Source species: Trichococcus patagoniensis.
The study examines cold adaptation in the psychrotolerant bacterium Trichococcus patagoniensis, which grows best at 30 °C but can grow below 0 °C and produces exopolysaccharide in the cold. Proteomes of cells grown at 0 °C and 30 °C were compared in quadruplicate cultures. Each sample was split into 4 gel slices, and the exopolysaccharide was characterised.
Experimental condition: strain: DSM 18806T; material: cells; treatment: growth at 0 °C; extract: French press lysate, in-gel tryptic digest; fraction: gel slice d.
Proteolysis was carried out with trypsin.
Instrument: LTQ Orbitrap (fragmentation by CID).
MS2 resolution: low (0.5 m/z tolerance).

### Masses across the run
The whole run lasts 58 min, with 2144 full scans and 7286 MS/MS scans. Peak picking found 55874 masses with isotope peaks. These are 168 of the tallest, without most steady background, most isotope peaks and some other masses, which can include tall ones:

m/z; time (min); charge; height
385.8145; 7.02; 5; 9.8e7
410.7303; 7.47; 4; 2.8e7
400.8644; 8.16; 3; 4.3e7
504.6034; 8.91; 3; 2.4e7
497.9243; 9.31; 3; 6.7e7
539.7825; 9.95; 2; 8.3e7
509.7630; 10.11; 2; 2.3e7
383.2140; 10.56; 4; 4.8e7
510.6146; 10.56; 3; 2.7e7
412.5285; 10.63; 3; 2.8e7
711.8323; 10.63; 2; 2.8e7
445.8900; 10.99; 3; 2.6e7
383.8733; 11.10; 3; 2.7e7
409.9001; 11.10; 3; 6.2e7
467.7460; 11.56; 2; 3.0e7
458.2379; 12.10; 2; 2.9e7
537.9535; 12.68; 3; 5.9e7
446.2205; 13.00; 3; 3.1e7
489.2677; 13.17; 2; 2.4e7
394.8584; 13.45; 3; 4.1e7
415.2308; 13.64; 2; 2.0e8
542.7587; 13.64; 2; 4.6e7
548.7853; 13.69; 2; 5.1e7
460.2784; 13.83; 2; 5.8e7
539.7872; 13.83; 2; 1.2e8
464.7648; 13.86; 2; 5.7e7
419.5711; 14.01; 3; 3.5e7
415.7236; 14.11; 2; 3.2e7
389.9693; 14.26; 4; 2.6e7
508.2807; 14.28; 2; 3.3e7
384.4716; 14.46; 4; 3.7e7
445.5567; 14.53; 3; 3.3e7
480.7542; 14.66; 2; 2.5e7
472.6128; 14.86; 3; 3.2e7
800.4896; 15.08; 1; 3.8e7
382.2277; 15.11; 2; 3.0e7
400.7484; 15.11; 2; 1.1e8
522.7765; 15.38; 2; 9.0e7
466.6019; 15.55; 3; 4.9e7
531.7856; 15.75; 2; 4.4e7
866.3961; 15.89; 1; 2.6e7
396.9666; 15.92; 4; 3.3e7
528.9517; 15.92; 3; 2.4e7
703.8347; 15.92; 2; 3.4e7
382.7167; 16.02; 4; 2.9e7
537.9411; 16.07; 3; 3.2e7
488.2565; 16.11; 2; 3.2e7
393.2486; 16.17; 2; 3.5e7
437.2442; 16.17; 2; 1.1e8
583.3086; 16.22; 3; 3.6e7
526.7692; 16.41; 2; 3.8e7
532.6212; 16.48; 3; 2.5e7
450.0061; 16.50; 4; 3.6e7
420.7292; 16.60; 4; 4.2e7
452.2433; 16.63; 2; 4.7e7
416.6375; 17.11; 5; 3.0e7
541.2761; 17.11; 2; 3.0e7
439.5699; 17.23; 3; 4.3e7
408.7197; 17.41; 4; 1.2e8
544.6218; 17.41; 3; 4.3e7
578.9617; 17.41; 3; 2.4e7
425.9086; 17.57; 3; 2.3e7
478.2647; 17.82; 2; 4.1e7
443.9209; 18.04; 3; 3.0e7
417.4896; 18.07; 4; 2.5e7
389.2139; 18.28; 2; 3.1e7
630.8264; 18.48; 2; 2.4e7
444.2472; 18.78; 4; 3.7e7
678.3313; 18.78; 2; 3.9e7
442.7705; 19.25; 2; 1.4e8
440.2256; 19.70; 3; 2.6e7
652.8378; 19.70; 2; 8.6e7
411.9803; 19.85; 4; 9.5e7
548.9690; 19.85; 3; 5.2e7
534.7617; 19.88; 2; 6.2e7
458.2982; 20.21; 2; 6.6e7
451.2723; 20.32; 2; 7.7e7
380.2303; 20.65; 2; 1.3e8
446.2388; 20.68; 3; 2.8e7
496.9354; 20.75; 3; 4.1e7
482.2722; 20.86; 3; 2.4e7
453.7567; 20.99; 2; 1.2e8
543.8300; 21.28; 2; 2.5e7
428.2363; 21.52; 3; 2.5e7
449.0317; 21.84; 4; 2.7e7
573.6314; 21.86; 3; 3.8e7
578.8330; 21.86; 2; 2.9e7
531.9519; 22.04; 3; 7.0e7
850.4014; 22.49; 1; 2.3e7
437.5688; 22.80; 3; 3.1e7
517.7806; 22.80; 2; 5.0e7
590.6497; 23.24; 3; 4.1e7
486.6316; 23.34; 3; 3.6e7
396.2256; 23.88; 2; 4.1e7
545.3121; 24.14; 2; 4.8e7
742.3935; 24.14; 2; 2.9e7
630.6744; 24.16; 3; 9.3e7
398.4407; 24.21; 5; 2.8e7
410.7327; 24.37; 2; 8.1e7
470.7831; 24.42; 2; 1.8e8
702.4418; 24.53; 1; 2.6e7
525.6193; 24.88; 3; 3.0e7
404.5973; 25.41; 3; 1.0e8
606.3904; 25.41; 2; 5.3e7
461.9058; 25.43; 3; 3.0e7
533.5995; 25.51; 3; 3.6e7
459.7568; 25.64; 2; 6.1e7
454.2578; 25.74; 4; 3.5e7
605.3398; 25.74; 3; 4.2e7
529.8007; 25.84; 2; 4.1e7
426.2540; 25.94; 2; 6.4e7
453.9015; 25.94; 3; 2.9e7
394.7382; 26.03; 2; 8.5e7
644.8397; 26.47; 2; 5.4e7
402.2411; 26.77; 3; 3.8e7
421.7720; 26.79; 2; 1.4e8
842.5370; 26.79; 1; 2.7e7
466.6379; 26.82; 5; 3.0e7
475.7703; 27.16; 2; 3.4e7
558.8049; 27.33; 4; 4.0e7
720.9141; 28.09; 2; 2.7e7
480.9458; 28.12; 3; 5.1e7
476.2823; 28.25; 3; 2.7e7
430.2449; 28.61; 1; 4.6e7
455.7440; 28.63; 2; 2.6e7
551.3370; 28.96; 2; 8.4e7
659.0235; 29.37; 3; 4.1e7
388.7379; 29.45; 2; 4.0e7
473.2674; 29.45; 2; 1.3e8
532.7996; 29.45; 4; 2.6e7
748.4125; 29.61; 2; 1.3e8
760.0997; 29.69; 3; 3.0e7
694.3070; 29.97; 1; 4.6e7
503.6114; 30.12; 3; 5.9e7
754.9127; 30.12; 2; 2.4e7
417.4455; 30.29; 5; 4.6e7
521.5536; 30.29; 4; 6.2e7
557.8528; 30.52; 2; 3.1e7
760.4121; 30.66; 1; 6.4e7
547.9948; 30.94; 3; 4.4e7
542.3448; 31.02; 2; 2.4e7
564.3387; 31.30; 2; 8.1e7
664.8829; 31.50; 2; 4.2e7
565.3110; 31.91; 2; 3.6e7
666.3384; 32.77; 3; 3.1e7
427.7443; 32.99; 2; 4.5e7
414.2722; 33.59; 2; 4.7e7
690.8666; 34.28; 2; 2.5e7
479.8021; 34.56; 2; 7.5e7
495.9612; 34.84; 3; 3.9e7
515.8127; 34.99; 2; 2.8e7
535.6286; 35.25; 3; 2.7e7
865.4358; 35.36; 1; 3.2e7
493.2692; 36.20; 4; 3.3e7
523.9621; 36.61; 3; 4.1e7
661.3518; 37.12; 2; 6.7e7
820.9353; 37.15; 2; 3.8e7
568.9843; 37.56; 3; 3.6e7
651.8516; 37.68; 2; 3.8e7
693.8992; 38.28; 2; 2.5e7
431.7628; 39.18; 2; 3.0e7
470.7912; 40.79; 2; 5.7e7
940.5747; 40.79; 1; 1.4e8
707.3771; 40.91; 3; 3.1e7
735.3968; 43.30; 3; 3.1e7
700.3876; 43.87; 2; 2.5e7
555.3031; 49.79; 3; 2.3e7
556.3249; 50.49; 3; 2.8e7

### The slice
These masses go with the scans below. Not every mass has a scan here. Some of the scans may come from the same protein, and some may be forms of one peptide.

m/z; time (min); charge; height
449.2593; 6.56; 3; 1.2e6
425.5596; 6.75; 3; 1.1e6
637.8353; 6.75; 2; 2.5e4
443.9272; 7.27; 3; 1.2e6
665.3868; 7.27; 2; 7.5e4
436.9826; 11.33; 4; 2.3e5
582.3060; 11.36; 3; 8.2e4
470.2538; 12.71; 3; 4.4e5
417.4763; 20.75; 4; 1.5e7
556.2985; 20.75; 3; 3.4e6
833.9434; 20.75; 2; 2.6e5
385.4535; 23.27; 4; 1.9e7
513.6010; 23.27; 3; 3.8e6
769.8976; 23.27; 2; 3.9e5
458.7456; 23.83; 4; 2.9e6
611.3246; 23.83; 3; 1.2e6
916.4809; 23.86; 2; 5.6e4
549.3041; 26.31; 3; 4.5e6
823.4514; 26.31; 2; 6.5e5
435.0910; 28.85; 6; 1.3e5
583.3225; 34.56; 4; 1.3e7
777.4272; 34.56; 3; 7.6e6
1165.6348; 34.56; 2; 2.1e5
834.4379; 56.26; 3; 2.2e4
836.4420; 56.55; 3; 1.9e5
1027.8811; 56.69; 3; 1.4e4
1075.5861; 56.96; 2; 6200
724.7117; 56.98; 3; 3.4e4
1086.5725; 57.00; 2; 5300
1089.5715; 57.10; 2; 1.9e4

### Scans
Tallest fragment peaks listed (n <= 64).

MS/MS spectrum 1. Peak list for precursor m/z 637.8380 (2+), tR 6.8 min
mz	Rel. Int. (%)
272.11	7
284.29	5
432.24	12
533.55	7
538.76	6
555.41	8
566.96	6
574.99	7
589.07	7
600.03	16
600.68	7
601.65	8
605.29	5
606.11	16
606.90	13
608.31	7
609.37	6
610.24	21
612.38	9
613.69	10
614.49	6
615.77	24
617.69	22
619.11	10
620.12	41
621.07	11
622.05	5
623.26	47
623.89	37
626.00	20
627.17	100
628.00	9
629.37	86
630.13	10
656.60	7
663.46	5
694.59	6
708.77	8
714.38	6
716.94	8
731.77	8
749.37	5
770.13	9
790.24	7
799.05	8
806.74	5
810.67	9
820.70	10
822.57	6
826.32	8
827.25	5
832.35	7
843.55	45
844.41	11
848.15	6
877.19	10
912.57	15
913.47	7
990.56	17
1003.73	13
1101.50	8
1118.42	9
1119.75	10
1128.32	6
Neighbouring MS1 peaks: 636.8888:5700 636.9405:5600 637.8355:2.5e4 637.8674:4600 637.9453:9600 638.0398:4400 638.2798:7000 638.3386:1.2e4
Sequence: RKISGTAEC[Carbamidomethyl]PR
Confidence: 99%
Source protein: Large ribosomal subunit protein uL18 (rplR, A0A2T5IP88)
Peak labels: {"272.11": "y2", "432.24": "y3", "714.38": "b7", "843.55": "b8", "844.41": "b8 13C", "990.56": "y9"}

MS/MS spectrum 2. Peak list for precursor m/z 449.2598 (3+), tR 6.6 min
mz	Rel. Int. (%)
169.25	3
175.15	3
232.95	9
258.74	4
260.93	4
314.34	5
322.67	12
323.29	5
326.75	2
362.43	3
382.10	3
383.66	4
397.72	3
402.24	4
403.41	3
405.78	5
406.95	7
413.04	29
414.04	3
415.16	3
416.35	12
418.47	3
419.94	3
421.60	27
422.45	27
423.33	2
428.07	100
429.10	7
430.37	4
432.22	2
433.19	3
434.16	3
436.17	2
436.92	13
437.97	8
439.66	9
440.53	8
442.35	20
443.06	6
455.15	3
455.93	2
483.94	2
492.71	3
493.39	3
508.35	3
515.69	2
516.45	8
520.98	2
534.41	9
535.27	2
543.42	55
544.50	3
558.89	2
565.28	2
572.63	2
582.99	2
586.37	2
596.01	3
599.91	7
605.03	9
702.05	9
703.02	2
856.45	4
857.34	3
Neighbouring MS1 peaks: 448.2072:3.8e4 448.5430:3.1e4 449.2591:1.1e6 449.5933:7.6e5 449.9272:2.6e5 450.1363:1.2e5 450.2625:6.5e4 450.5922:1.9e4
Sequence: M[Oxidation]ITKPDKNKVR
Confidence: 99%
Source protein: Large ribosomal subunit protein uL18 (rplR, A0A2T5IP88)
Peak labels: {"175.15": "y1", "232.95": "a2", "322.67": "y5^2+", "402.24": "y3", "516.45": "y4", "534.41": "y9-H2O^2+", "543.42": "y9^2+", "599.91": "y10^2+", "856.45": "y7", "857.34": "y7 13C"}

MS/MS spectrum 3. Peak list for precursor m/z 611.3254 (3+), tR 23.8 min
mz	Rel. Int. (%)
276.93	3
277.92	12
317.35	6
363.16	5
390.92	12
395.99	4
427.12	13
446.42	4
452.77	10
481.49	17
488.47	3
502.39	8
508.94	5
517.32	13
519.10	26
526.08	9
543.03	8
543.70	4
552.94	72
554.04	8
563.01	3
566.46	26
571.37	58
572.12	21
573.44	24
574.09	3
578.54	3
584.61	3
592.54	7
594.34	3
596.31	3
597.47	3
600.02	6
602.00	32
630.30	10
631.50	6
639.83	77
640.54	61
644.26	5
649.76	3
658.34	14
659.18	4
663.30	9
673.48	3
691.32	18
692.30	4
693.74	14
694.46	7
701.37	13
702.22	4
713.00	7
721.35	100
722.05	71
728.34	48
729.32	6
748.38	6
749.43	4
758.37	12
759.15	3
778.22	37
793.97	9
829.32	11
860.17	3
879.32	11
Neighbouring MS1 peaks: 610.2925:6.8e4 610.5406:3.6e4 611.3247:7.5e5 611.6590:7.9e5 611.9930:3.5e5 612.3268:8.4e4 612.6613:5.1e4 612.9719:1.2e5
Sequence: GGYLYHGRVQALAEAAR
Confidence: 99%
Source protein: Large ribosomal subunit protein uL18 (rplR, A0A2T5IP88)
Peak labels: {"277.92": "b3", "427.12": "y12^3+", "452.77": "b8^2+", "481.49": "y13^3+", "502.39": "b9^2+", "517.32": "y5", "519.10": "y14^3+", "566.46": "b10^2+", "571.37": "y11^2+", "573.44": "y15^3+", "602.00": "b11^2+", "630.30": "y6", "639.83": "y12^2+", "658.34": "b12^2+", "663.30": "a6", "691.32": "b6", "692.30": "b6 13C", "693.74": "b13^2+", "701.37": "y7", "702.22": "y7 13C", "721.35": "y13^2+", "748.38": "b7", "758.37": "b14^2+", "778.22": "y14^2+", "793.97": "b15^2+", "829.32": "y8 or b16^2+"}

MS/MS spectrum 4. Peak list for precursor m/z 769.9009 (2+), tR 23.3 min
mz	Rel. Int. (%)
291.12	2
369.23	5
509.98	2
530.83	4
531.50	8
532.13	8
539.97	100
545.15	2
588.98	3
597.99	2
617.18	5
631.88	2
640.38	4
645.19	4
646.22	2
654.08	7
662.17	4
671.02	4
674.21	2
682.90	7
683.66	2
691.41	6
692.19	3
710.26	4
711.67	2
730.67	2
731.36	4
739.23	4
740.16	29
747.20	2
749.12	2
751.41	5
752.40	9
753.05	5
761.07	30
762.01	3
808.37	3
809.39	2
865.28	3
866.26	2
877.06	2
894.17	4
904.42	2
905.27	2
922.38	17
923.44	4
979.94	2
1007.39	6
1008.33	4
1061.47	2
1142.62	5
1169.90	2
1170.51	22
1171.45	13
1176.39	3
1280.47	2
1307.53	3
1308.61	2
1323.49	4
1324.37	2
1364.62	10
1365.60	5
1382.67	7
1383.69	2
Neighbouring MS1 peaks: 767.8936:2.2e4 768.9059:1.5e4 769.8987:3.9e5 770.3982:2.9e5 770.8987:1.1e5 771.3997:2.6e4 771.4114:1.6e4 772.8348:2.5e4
Sequence: VVFDRGGYLYHGR
Confidence: 99%
Source protein: Large ribosomal subunit protein uL18 (rplR, A0A2T5IP88)
Peak labels: {"369.23": "y3", "532.13": "y4", "539.97": "y9^2+", "617.18": "b5", "645.19": "y5", "731.36": "b7", "761.07": "prec-H2O^2+", "808.37": "y6", "809.39": "y6 13C", "865.28": "y7", "866.26": "y7 13C", "905.27": "y8-NH3", "922.38": "y8", "923.44": "y8 13C", "1007.39": "b9", "1008.33": "b9 13C", "1170.51": "b10", "1171.45": "b10 13C", "1176.39": "y10-NH3", "1307.53": "b11", "1308.61": "b11 13C", "1323.49": "y11-NH3", "1324.37": "y11-NH3 13C", "1364.62": "b12", "1365.60": "b12 13C"}

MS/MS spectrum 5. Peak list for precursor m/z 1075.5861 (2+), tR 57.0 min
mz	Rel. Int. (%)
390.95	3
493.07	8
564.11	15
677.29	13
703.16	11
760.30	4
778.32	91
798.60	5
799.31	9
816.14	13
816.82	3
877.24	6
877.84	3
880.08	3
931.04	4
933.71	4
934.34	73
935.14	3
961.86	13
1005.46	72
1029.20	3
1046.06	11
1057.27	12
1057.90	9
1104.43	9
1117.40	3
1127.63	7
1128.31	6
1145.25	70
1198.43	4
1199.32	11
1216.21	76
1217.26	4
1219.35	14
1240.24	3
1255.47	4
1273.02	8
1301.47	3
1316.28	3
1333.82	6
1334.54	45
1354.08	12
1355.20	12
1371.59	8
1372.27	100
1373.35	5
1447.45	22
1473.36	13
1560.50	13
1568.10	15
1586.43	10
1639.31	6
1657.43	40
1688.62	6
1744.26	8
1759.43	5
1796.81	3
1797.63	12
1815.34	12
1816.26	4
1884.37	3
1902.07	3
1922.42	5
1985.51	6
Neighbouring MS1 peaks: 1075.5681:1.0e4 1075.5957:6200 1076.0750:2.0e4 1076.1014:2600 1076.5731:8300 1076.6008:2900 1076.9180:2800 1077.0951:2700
Sequence: NIYAQLIDDVAGVTLASASTK
Confidence: 90%
Source protein: Large ribosomal subunit protein uL18 (rplR, A0A2T5IP88)
Peak labels: {"390.95": "b3", "493.07": "y5", "564.11": "y6", "677.29": "y7", "703.16": "b6", "760.30": "y8-H2O", "778.32": "y8", "799.31": "b7-NH3", "816.14": "b7", "877.24": "y9", "880.08": "y18^2+", "931.04": "b8", "934.34": "y10", "961.86": "y19^2+", "1005.46": "y11", "1029.20": "b9-NH3", "1046.06": "b9", "1104.43": "y12", "1117.40": "a10", "1128.31": "b10-NH3", "1145.25": "b10", "1198.43": "b11-H2O", "1199.32": "b11-NH3", "1216.21": "b11", "1217.26": "b11 13C", "1219.35": "y13", "1255.47": "b12-H2O", "1316.28": "y14-H2O", "1334.54": "y14", "1372.27": "b13", "1373.35": "b13 13C", "1447.45": "y15", "1473.36": "b14", "1560.50": "y16", "1586.43": "b15", "1657.43": "b16", "1688.62": "y17", "1797.63": "b18-H2O"}

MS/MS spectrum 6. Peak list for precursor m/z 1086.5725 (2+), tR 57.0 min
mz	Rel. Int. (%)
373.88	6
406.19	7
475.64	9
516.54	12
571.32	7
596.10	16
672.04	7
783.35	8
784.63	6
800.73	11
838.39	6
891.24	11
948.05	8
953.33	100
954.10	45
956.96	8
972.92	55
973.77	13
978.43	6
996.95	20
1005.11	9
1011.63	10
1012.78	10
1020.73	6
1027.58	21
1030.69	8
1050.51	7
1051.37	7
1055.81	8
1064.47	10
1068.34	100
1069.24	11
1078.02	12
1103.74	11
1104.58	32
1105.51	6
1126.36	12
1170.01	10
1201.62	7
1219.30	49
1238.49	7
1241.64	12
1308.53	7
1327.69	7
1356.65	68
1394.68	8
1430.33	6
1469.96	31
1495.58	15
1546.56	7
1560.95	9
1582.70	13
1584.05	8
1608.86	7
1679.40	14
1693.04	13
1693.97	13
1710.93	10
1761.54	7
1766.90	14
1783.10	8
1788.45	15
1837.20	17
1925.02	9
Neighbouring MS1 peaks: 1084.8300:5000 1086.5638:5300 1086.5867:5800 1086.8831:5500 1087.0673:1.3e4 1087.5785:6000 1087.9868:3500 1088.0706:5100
Compared with scan 5, the neutral mass is about 21.97 Da heavier. The peaks in common include that scan's y12 and y13. Shifted by that mass: that scan's b8 to 953.33, b9 to 1068.34, b11 to 1238.49, b13 to 1394.68, b14 to 1495.58.
Sequence: NIYAQLIDDVAGVTLASASTK with a sodium ion in place of a proton (+21.982 Da) (unlocalised)
Confidence: 90%
Source protein: Large ribosomal subunit protein uL18 (rplR, A0A2T5IP88)
Peak labels: {"373.88": "b3-NH3", "406.19": "y4", "891.24": "y18^2+", "953.33": "b8", "972.92": "y19^2+", "1050.51": "b9-H2O", "1051.37": "b9-NH3", "1068.34": "b9", "1069.24": "b9 13C", "1104.58": "y12", "1105.51": "y12 13C", "1201.62": "y13-H2O", "1219.30": "y13", "1238.49": "b11", "1356.65": "y14", "1394.68": "b13", "1469.96": "y15", "1495.58": "b14", "1582.70": "y16", "1608.86": "b15", "1710.93": "y17", "1766.90": "b17", "1925.02": "b19"}

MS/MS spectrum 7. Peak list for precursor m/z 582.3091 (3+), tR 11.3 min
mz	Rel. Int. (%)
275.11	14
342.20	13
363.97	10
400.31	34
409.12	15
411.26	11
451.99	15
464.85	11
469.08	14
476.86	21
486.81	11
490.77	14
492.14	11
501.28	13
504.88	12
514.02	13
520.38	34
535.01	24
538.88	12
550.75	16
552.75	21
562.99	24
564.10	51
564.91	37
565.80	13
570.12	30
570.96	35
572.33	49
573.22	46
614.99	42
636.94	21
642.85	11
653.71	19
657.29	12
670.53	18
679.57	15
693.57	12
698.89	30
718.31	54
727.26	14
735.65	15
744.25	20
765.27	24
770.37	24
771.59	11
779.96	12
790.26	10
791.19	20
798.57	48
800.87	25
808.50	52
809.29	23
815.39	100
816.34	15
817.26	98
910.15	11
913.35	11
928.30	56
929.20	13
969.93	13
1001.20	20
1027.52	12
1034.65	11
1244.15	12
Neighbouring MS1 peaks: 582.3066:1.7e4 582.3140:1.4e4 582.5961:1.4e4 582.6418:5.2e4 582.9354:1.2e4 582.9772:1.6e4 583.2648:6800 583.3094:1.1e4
Sequence: SGSKTEQVIAENPEKK
Confidence: 99%
Source protein: 6-phosphogluconate dehydrogenase, decarboxylating (C8U37_10721, A0A2T5ILF1)
Peak labels: {"275.11": "y2", "400.31": "b8-H2O^2+", "409.12": "b8^2+", "464.85": "y8^2+", "492.14": "b10-H2O^2+", "501.28": "y4 or b10^2+", "614.99": "y5", "642.85": "y11^2+", "693.57": "y12^2+", "718.31": "b7", "735.65": "b14^2+", "744.25": "y6", "800.87": "y14^2+", "815.39": "y7", "816.34": "y7 13C", "817.26": "b8", "928.30": "y8", "929.20": "y8 13C", "1027.52": "y9"}

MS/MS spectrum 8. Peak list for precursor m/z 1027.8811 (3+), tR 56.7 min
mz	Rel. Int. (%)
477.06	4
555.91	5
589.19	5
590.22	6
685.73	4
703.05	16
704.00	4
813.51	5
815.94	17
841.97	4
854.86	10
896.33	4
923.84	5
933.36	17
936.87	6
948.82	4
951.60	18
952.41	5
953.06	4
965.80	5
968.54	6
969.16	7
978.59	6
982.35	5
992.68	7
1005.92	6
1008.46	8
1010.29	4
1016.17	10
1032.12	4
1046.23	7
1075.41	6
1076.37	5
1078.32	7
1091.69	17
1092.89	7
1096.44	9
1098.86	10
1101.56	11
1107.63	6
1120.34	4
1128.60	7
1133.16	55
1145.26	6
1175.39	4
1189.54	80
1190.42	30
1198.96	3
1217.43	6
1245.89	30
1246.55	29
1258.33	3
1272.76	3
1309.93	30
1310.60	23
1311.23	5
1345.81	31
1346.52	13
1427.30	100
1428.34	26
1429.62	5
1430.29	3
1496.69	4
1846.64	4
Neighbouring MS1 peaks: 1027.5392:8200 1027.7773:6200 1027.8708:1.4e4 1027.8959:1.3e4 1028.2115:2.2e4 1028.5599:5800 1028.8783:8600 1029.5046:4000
Sequence: NIYAQLIDDVAGVTLASASTKETEIATGTK with an M+1 precursor
Confidence: 70%
Alternative assignments: N[Deamidated]IYAQLIDDVAGVTLASASTKETEIATGTK, probability 15%
Source protein: Large ribosomal subunit protein uL18 (rplR, A0A2T5IP88)
Peak labels, taking the likeliest candidate: {"854.86": "y17^2+", "933.36": "y19^2+", "968.54": "y20^2+", "1128.60": "b10-NH3", "1133.16": "y23^2+", "1189.54": "y24^2+", "1245.89": "b24^2+ or y25^2+", "1309.93": "y26^2+", "1345.81": "y27^2+", "1427.30": "y28^2+"}

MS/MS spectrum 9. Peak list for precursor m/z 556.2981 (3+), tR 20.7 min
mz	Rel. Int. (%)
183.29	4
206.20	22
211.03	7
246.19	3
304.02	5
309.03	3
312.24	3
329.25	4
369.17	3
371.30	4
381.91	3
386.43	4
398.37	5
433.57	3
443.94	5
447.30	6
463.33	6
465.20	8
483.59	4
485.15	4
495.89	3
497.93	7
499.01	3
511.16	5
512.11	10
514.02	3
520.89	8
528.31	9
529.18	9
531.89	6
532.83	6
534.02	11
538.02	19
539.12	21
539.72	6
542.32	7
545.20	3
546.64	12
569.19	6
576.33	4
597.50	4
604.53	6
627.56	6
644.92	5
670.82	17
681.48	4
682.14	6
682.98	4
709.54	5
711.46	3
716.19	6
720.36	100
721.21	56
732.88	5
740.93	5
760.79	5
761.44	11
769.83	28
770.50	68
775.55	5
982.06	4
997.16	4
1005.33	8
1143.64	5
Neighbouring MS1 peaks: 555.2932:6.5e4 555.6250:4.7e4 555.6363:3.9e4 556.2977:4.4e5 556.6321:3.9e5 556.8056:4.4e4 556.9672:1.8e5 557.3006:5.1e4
Sequence: KVVFDRGGYLYHGR
Confidence: 99%
Source protein: Large ribosomal subunit protein uL18 (rplR, A0A2T5IP88)
Peak labels: {"369.17": "y3", "512.11": "b9^2+", "597.50": "y10^2+", "670.82": "y11^2+", "720.36": "y12^2+", "769.83": "y13^2+"}

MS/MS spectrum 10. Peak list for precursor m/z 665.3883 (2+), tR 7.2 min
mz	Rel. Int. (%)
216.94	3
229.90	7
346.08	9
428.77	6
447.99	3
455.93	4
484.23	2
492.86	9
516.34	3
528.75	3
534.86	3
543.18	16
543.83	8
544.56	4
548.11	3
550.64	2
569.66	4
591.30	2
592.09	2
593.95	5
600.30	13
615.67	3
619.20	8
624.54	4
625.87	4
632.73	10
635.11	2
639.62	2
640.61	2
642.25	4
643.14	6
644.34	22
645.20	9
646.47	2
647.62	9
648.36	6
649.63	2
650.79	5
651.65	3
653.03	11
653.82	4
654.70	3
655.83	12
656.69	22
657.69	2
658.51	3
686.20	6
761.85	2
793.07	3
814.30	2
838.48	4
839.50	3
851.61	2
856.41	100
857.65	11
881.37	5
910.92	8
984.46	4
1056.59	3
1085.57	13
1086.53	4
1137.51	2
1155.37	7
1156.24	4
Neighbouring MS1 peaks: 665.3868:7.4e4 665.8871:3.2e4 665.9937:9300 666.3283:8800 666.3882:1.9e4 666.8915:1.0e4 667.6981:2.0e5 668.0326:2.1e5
Against scan 2, this peptide measures about 16.00 Da lighter. The peaks in common include scan 2's y4, y7 and y10^2+.
Sequence: MITKPDKNKVR
Confidence: 99%
Source protein: Large ribosomal subunit protein uL18 (rplR, A0A2T5IP88)
Peak labels: {"346.08": "b3", "428.77": "y7^2+", "492.86": "y8^2+", "516.34": "y4", "543.18": "y9^2+ or a5", "600.30": "y10^2+", "644.34": "y5", "645.20": "y5 13C", "686.20": "b6", "814.30": "b7", "838.48": "y7-H2O", "856.41": "y7", "984.46": "y8", "1056.59": "b9", "1085.57": "y9", "1086.53": "y9 13C", "1137.51": "b10-H2O"}

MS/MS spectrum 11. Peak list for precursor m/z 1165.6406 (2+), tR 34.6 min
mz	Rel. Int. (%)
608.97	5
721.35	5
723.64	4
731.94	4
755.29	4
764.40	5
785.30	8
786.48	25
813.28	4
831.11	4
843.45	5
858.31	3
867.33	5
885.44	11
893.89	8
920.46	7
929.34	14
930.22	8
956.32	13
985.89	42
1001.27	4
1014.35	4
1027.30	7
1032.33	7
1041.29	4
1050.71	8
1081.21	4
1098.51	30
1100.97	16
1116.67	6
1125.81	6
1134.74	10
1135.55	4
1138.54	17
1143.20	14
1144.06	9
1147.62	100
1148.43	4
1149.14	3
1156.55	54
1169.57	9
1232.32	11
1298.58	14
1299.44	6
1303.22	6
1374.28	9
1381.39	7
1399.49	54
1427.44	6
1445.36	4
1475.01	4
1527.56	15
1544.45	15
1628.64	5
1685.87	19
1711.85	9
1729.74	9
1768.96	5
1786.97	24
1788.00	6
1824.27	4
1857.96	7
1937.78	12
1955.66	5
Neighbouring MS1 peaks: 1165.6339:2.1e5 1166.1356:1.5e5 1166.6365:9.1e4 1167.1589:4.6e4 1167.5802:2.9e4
Sequence: ETEIATGTKTEAAAAVGKLIAER
Confidence: 99%
Source protein: Large ribosomal subunit protein uL18 (rplR, A0A2T5IP88)
Peak labels: {"785.30": "b8-H2O", "786.48": "y7", "843.45": "y17^2+", "867.33": "y8-H2O", "885.44": "y8", "893.89": "y18^2+", "929.34": "y19^2+", "956.32": "y9", "985.89": "y20^2+", "1014.35": "b10-H2O", "1027.30": "y10", "1032.33": "b10", "1050.71": "y21^2+", "1098.51": "y11", "1100.97": "y22^2+", "1156.55": "prec-H2O^2+", "1169.57": "y12", "1232.32": "b12", "1298.58": "y13", "1299.44": "y13 13C", "1374.28": "b14", "1399.49": "y14", "1427.44": "b15-H2O", "1527.56": "b16-NH3 or y15", "1544.45": "b16", "1628.64": "y16", "1685.87": "y17", "1711.85": "b18-H2O", "1729.74": "b18", "1768.96": "y18-H2O", "1786.97": "y18", "1788.00": "y18 13C", "1857.96": "y19", "1937.78": "b20-H2O"}

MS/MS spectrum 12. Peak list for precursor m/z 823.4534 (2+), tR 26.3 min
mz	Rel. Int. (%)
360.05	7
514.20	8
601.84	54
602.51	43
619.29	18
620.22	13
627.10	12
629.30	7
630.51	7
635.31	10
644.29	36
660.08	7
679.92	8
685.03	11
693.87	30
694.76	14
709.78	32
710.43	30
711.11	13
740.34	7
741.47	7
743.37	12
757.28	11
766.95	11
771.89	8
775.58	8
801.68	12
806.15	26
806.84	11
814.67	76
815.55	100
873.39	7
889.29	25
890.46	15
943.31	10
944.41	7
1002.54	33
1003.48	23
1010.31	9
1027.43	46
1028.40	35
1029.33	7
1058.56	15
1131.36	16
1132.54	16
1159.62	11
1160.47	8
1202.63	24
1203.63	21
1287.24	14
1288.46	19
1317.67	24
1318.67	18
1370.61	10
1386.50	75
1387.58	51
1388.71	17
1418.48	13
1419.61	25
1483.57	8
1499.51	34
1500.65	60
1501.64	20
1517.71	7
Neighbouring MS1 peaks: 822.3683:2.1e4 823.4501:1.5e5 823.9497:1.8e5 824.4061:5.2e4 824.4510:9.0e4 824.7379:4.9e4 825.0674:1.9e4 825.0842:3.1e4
Sequence: NLTDAEINRPYVIK
Confidence: 99%
Source protein: FeoA-like protein (C8U37_10217, A0A2T5IQ12)
Peak labels: {"514.20": "b9^2+", "601.84": "y10^2+", "619.29": "y5", "627.10": "b6-NH3", "644.29": "b6", "693.87": "b12^2+", "709.78": "y12^2+", "740.34": "b7-NH3", "757.28": "b7", "775.58": "y6", "814.67": "prec-H2O^2+", "1002.54": "y8", "1003.48": "y8 13C", "1027.43": "b9", "1028.40": "b9 13C", "1202.63": "y10", "1203.63": "y10 13C", "1317.67": "y11", "1318.67": "y11 13C", "1386.50": "b12", "1387.58": "b12 13C"}

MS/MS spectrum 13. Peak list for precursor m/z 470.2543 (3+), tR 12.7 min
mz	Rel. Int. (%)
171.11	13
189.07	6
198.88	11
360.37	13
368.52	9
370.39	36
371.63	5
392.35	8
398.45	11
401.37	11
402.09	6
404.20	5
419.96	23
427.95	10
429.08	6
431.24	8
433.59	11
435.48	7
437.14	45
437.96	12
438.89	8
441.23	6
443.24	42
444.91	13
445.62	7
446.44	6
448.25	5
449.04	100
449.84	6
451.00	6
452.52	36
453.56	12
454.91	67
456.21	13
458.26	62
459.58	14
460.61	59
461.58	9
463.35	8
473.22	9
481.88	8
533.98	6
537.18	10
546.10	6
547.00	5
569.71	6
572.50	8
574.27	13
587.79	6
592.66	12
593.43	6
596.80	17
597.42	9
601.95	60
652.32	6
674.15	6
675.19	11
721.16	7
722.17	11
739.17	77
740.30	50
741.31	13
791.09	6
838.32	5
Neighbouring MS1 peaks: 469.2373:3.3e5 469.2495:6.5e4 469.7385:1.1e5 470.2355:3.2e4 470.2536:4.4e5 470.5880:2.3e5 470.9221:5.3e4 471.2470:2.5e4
Sequence: unassigned

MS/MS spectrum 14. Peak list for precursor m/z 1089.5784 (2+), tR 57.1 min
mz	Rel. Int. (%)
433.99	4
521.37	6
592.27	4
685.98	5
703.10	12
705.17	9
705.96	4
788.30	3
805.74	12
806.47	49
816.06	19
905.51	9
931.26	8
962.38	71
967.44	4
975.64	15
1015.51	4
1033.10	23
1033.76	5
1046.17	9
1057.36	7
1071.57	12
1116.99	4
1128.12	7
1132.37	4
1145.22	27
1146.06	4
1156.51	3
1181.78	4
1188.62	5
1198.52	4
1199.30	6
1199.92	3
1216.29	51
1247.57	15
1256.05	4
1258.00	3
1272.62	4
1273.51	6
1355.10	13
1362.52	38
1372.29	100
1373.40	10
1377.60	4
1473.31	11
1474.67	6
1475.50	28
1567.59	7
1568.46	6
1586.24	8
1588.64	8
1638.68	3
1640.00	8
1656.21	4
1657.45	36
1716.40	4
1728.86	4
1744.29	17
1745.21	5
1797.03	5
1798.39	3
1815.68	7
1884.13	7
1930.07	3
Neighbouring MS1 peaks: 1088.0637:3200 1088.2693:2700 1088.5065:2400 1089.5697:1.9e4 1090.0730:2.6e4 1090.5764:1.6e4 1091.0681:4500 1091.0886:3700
Compared with scan 5, the neutral mass is about 27.98 Da heavier. Shared peaks include that scan's b7, b8, b9, b10, b11, b13, b14 and b16. Moved by the same mass: scan 5's y6 to 592.27, y7 to 705.17, y8 to 806.47, y9 to 905.51, y10 to 962.38.
Sequence: NIYAQLIDDVAGVTLASAS[Formyl]TK
Confidence: 50%
Alternative assignments: NIYAQLIDDVAGVTLASAST[Formyl]K, probability 30%; NIYAQLIDDVAGVTLAS[Formyl]ASTK, probability 5%
Source protein: Large ribosomal subunit protein uL18 (rplR, A0A2T5IP88)
Peak labels, taking the likeliest candidate: {"592.27": "y6", "685.98": "b6-NH3", "703.10": "b6", "705.17": "y7", "806.47": "y8", "816.06": "b7", "905.51": "y9", "931.26": "b8", "962.38": "y10", "975.64": "y19^2+", "1033.10": "y11", "1046.17": "b9", "1132.37": "y12", "1145.22": "b10", "1146.06": "b10 13C", "1198.52": "b11-H2O", "1199.30": "b11-NH3", "1216.29": "b11", "1247.57": "y13", "1273.51": "b12", "1362.52": "y14", "1372.29": "b13", "1373.40": "b13 13C", "1473.31": "b14", "1475.50": "y15", "1588.64": "y16", "1657.45": "b16", "1815.68": "b18"}

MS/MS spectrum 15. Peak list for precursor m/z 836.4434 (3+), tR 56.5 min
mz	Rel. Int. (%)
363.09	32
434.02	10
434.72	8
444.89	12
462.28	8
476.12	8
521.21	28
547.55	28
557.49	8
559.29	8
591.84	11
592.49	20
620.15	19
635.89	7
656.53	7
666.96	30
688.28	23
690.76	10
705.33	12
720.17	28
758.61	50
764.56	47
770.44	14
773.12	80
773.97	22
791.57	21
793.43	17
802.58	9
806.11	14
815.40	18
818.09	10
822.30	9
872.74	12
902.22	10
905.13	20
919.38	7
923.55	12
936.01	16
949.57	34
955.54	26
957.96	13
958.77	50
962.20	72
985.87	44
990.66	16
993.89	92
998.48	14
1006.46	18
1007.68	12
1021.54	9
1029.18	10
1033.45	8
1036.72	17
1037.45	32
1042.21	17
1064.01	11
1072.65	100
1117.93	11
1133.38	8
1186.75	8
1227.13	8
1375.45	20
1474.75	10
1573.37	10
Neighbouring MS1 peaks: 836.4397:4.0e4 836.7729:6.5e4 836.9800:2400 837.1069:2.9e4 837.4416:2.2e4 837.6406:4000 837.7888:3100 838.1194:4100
Sequence: SNKNIYAQLIDDVAGVTLASAS[Formyl]TK
Confidence: 55%
Alternative assignments: SNKNIYAQLIDDVAGVTLASAST[Formyl]K, probability 35%
Source protein: Large ribosomal subunit protein uL18 (rplR, A0A2T5IP88)
Peak labels, taking the likeliest candidate: {"363.09": "y3", "434.02": "y4", "521.21": "y5", "688.28": "b12^2+ or y7-NH3", "705.33": "y7", "720.17": "b6", "764.56": "b14-H2O^2+", "773.12": "b14^2+ or b7-H2O", "806.11": "y8", "902.22": "b17^2+ or b8-NH3", "905.13": "y9", "919.38": "b8", "949.57": "b18-H2O^2+", "958.77": "b18^2+", "962.20": "y10", "993.89": "b19^2+", "1033.45": "y11", "1037.45": "b20^2+", "1064.01": "b21-H2O^2+", "1072.65": "b21^2+", "1375.45": "b12", "1474.75": "b13"}

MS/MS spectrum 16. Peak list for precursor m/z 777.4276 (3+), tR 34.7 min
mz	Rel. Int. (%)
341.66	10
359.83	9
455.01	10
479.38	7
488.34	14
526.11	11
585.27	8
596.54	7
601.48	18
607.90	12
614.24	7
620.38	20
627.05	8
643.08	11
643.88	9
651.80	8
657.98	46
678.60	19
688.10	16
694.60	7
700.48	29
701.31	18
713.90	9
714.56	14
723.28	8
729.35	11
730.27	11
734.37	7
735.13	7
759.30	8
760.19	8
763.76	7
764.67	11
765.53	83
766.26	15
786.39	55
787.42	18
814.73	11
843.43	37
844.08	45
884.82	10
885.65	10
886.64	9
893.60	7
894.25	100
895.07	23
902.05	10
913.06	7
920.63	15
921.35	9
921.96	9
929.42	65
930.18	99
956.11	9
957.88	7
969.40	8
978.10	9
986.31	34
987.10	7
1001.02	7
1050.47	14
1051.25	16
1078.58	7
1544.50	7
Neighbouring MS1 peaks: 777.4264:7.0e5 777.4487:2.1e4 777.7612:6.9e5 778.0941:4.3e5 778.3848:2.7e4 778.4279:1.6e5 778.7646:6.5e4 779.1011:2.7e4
Same neutral mass as scan 11, at another charge and at about the same time. Shared peaks include scan 11's y7, y8, y17^2+, y18^2+, y19^2+, y20^2+ and y21^2+.
Sequence: ETEIATGTKTEAAAAVGKLIAER
Confidence: 99%
Source protein: Large ribosomal subunit protein uL18 (rplR, A0A2T5IP88)
Peak labels: {"488.34": "y4", "526.11": "b5-H2O", "585.27": "y12^2+", "596.54": "y18^3+", "601.48": "y5", "607.90": "b12-H2O^2+", "620.38": "y19^3+", "657.98": "y20^3+", "688.10": "b14^2+", "700.48": "y14^2+", "714.56": "b15-H2O^2+", "723.28": "b15^2+", "729.35": "y6", "764.67": "y15^2+", "786.39": "y7", "787.42": "y7 13C", "843.43": "y17^2+", "885.65": "y8", "894.25": "y18^2+", "913.06": "b19-H2O^2+", "920.63": "y19-H2O^2+", "921.96": "b19^2+", "929.42": "y19^2+", "986.31": "y20^2+", "1050.47": "y21^2+", "1078.58": "b22^2+"}

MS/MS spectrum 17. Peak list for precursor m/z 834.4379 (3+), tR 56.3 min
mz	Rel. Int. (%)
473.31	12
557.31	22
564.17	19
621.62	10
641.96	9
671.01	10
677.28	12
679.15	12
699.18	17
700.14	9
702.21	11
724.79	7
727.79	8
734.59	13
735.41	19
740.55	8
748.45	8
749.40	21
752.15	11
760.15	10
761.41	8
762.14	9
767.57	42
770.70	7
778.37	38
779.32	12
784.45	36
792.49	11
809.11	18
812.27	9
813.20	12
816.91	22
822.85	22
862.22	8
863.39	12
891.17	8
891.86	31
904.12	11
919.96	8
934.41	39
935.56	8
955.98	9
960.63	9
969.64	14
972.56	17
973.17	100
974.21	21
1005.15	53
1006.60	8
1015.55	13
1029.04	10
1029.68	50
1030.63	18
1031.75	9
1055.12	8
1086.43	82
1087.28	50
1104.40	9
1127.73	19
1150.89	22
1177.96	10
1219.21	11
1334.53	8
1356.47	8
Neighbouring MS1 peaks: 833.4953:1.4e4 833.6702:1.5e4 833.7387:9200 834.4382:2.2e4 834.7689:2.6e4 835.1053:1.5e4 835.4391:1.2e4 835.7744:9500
Relative to scan 6, the neutral mass is about 329.16 Da heavier. Recurring here: that scan's y12, y14 and y19^2+.
Sequence: SNKNIYAQLIDDVAGVTLASASTK + a sodium ion in place of a proton (+21.982 Da) (site open)
Confidence: 90%
Source protein: Large ribosomal subunit protein uL18 (rplR, A0A2T5IP88)
Peak labels: {"557.31": "b5", "564.17": "y6", "641.96": "b11^2+", "677.28": "y7", "699.18": "b12^2+", "735.41": "y15^2+", "767.57": "y22^3+", "778.37": "y8", "779.32": "y8 13C", "784.45": "b14^2+", "891.86": "y18^2+", "934.41": "y10", "935.56": "y10 13C", "960.63": "b18-H2O^2+", "969.64": "b18^2+", "973.17": "y19^2+", "1005.15": "b19^2+", "1029.68": "y20^2+", "1086.43": "y21^2+", "1104.40": "y12", "1127.73": "b22^2+", "1177.96": "b23^2+", "1356.47": "y14"}

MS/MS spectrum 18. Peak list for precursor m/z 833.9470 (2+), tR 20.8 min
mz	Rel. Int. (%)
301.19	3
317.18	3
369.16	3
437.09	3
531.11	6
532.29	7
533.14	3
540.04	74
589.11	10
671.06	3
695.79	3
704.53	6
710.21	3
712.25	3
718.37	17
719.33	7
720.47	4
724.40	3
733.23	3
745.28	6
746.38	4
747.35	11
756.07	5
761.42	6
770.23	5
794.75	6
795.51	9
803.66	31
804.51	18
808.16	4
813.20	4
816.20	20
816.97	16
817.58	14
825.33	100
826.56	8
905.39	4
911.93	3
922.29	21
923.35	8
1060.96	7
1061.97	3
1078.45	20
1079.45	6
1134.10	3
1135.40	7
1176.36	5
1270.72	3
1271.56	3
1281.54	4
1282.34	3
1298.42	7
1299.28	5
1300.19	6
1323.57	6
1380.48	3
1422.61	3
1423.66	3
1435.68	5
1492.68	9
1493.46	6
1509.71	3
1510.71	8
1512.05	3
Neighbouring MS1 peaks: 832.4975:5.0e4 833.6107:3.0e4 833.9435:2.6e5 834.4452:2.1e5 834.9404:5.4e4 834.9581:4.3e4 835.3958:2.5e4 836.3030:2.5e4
Compared with scan 4, this peptide measures about 128.09 Da heavier. Shared peaks include scan 4's y3, y4, y6, y8 and y9^2+. Shifted by that mass: that scan's b5 to 745.28 (b6 here), b9 to 1135.40 (b10 here), b10 to 1298.42 (b11 here), b11 to 1435.68 (b12 here), b12 to 1492.68 (b13 here).
Sequence: KVVFDRGGYLYHGR
Confidence: 99%
Source protein: Large ribosomal subunit protein uL18 (rplR, A0A2T5IP88)
Peak labels: {"369.16": "y3", "532.29": "y4", "533.14": "y4 13C", "540.04": "y9^2+", "589.11": "b5", "718.37": "b12^2+", "745.28": "b6", "746.38": "b6 13C", "808.16": "y6", "905.39": "y8-NH3", "922.29": "y8", "923.35": "y8 13C", "1078.45": "y9", "1079.45": "y9 13C", "1135.40": "b10", "1176.36": "y10-NH3", "1281.54": "b11-NH3", "1282.34": "b11-NH3 13C", "1298.42": "b11", "1299.28": "b11 13C", "1323.57": "y11-NH3", "1422.61": "y12-NH3", "1423.66": "y12-NH3 13C", "1435.68": "b12", "1492.68": "b13"}

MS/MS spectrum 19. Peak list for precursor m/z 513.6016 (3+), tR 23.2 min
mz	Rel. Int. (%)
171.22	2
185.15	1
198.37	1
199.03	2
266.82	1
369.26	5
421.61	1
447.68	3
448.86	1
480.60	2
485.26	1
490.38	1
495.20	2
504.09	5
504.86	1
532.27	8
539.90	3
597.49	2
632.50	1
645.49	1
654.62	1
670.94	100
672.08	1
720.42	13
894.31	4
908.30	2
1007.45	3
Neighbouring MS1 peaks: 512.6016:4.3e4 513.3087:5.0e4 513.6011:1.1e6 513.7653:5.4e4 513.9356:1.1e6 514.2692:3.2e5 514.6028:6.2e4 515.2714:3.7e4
Same neutral mass as scan 4, in a different charge state and at about the same time. Shared peaks include that scan's b9, y3, y4 and y9^2+.
Sequence: VVFDRGGYLYHGR
Confidence: 99%
Source protein: Large ribosomal subunit protein uL18 (rplR, A0A2T5IP88)
Peak labels: {"369.26": "y3", "495.20": "b9-H2O^2+", "504.09": "b9^2+", "532.27": "y4", "539.90": "y9^2+", "597.49": "y10^2+", "670.94": "y11^2+", "720.42": "y12^2+", "894.31": "b8", "1007.45": "b9"}

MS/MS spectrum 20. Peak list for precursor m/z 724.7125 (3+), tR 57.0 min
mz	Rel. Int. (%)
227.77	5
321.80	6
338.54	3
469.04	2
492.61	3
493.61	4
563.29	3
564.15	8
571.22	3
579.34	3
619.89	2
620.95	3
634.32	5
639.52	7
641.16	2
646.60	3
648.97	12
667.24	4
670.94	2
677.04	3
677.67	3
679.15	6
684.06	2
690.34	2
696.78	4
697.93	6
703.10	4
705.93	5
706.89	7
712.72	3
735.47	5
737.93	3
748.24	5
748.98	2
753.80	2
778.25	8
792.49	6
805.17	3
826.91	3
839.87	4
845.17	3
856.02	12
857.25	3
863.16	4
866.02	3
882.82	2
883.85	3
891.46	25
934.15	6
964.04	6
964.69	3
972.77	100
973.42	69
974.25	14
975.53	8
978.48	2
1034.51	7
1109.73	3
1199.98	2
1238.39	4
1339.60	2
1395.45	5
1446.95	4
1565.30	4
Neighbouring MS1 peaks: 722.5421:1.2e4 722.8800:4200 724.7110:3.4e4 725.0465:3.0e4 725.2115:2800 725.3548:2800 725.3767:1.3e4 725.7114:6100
The same neutral mass as scan 6, at another charge and at about the same time. A modification may sit on another residue here, which would move the fragments between the two sites. Shared peaks include that scan's b11, y18^2+ and y19^2+.
Sequence: NIYAQLIDDVAGVTLASASTK plus a sodium ion in place of a proton (+21.982 Da), site not determined
Confidence: 90%
Source protein: Large ribosomal subunit protein uL18 (rplR, A0A2T5IP88)
Peak labels: {"227.77": "b2", "564.15": "y6", "677.04": "y7", "703.10": "b6", "748.24": "b14^2+", "778.25": "y8", "856.02": "y17^2+", "883.85": "b17^2+", "891.46": "y18^2+", "934.15": "y10", "972.77": "y19^2+", "1238.39": "b11"}

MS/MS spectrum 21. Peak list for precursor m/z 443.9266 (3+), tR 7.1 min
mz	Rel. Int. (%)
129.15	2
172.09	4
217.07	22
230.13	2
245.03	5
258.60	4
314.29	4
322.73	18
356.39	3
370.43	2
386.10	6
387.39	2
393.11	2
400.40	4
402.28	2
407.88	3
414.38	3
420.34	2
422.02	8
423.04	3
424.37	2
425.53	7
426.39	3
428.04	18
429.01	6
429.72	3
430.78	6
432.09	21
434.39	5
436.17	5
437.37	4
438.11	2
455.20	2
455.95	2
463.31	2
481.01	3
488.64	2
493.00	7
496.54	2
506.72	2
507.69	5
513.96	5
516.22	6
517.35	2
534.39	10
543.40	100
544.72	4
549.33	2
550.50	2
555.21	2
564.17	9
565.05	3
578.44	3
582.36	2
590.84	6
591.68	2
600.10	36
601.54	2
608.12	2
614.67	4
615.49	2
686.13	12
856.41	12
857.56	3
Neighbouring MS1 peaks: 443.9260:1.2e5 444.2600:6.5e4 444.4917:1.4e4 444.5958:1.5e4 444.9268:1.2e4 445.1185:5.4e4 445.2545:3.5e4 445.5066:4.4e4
The same neutral mass as scan 10, in a different charge state and at about the same time. The peaks in common include scan 10's b6, y4, y7 and y10^2+.
Sequence: MITKPDKNKVR
Confidence: 99%
Source protein: Large ribosomal subunit protein uL18 (rplR, A0A2T5IP88)
Peak labels: {"217.07": "a2", "245.03": "b2", "322.73": "y5^2+", "402.28": "y3", "407.88": "b7^2+", "516.22": "y4", "517.35": "y4 13C", "534.39": "y9-H2O^2+", "543.40": "y9^2+", "578.44": "b10^2+", "600.10": "y10^2+", "686.13": "b6", "856.41": "y7", "857.56": "y7 13C"}

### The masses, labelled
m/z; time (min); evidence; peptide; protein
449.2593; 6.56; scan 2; M[Oxidation]ITKPDKNKVR; rplR
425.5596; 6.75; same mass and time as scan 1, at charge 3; RKISGTAEC[Carbamidomethyl]PR; rplR
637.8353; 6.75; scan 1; RKISGTAEC[Carbamidomethyl]PR; rplR
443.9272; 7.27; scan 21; MITKPDKNKVR; rplR
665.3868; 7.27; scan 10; MITKPDKNKVR; rplR
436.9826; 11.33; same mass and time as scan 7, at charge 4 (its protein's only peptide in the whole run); SGSKTEQVIAENPEKK; 6-phosphogluconate dehydrogenase, decarboxylating (A0A2T5ILF1) (rests on one peptide)
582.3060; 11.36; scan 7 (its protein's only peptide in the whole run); SGSKTEQVIAENPEKK; 6-phosphogluconate dehydrogenase, decarboxylating (A0A2T5ILF1) (rests on one peptide)
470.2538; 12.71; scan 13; unknown; -
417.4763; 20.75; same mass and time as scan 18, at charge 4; KVVFDRGGYLYHGR; rplR
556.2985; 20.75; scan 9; KVVFDRGGYLYHGR; rplR
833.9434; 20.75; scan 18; KVVFDRGGYLYHGR; rplR
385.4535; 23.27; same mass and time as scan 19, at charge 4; VVFDRGGYLYHGR; rplR
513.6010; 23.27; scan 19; VVFDRGGYLYHGR; rplR
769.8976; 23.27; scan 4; VVFDRGGYLYHGR; rplR
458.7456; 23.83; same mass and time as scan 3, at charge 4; GGYLYHGRVQALAEAAR; rplR
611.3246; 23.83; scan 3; GGYLYHGRVQALAEAAR; rplR
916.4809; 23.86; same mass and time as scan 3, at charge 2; GGYLYHGRVQALAEAAR; rplR
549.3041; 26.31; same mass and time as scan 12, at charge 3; NLTDAEINRPYVIK; FeoA-like protein (A0A2T5IQ12)
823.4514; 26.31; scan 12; NLTDAEINRPYVIK; FeoA-like protein (A0A2T5IQ12)
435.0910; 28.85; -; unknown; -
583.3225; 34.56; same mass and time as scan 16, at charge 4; ETEIATGTKTEAAAAVGKLIAER; rplR
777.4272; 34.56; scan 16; ETEIATGTKTEAAAAVGKLIAER; rplR
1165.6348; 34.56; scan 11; ETEIATGTKTEAAAAVGKLIAER; rplR
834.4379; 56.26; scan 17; SNKNIYAQLIDDVAGVTLASASTK with a sodium ion in place of a proton (+21.982 Da); the site is not settled; rplR
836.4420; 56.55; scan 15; SNKNIYAQLIDDVAGVTLASAS[Formyl]TK (site uncertain); rplR
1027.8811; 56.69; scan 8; NIYAQLIDDVAGVTLASASTKETEIATGTK with an M+1 precursor (uncertain); rplR
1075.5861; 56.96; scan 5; NIYAQLIDDVAGVTLASASTK; rplR
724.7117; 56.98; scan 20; NIYAQLIDDVAGVTLASASTK with a sodium ion in place of a proton (+21.982 Da) (unlocalised); rplR
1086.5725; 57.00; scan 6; NIYAQLIDDVAGVTLASASTK with a sodium ion in place of a proton (+21.982 Da); the site is not settled; rplR
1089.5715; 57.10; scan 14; NIYAQLIDDVAGVTLASAS[Formyl]TK (site uncertain); rplR

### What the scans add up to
- Scans 1, 2, 3, 4, 5, 6, 8, 9, 10, 11, 14, 15, 16, 17, 18, 19, 20 and 21: 9 peptides of Large ribosomal subunit protein uL18 (rplR, A0A2T5IP88). These scans cover residues 1-11, 20-30, 36-82 and 90-112 of its 118 residues.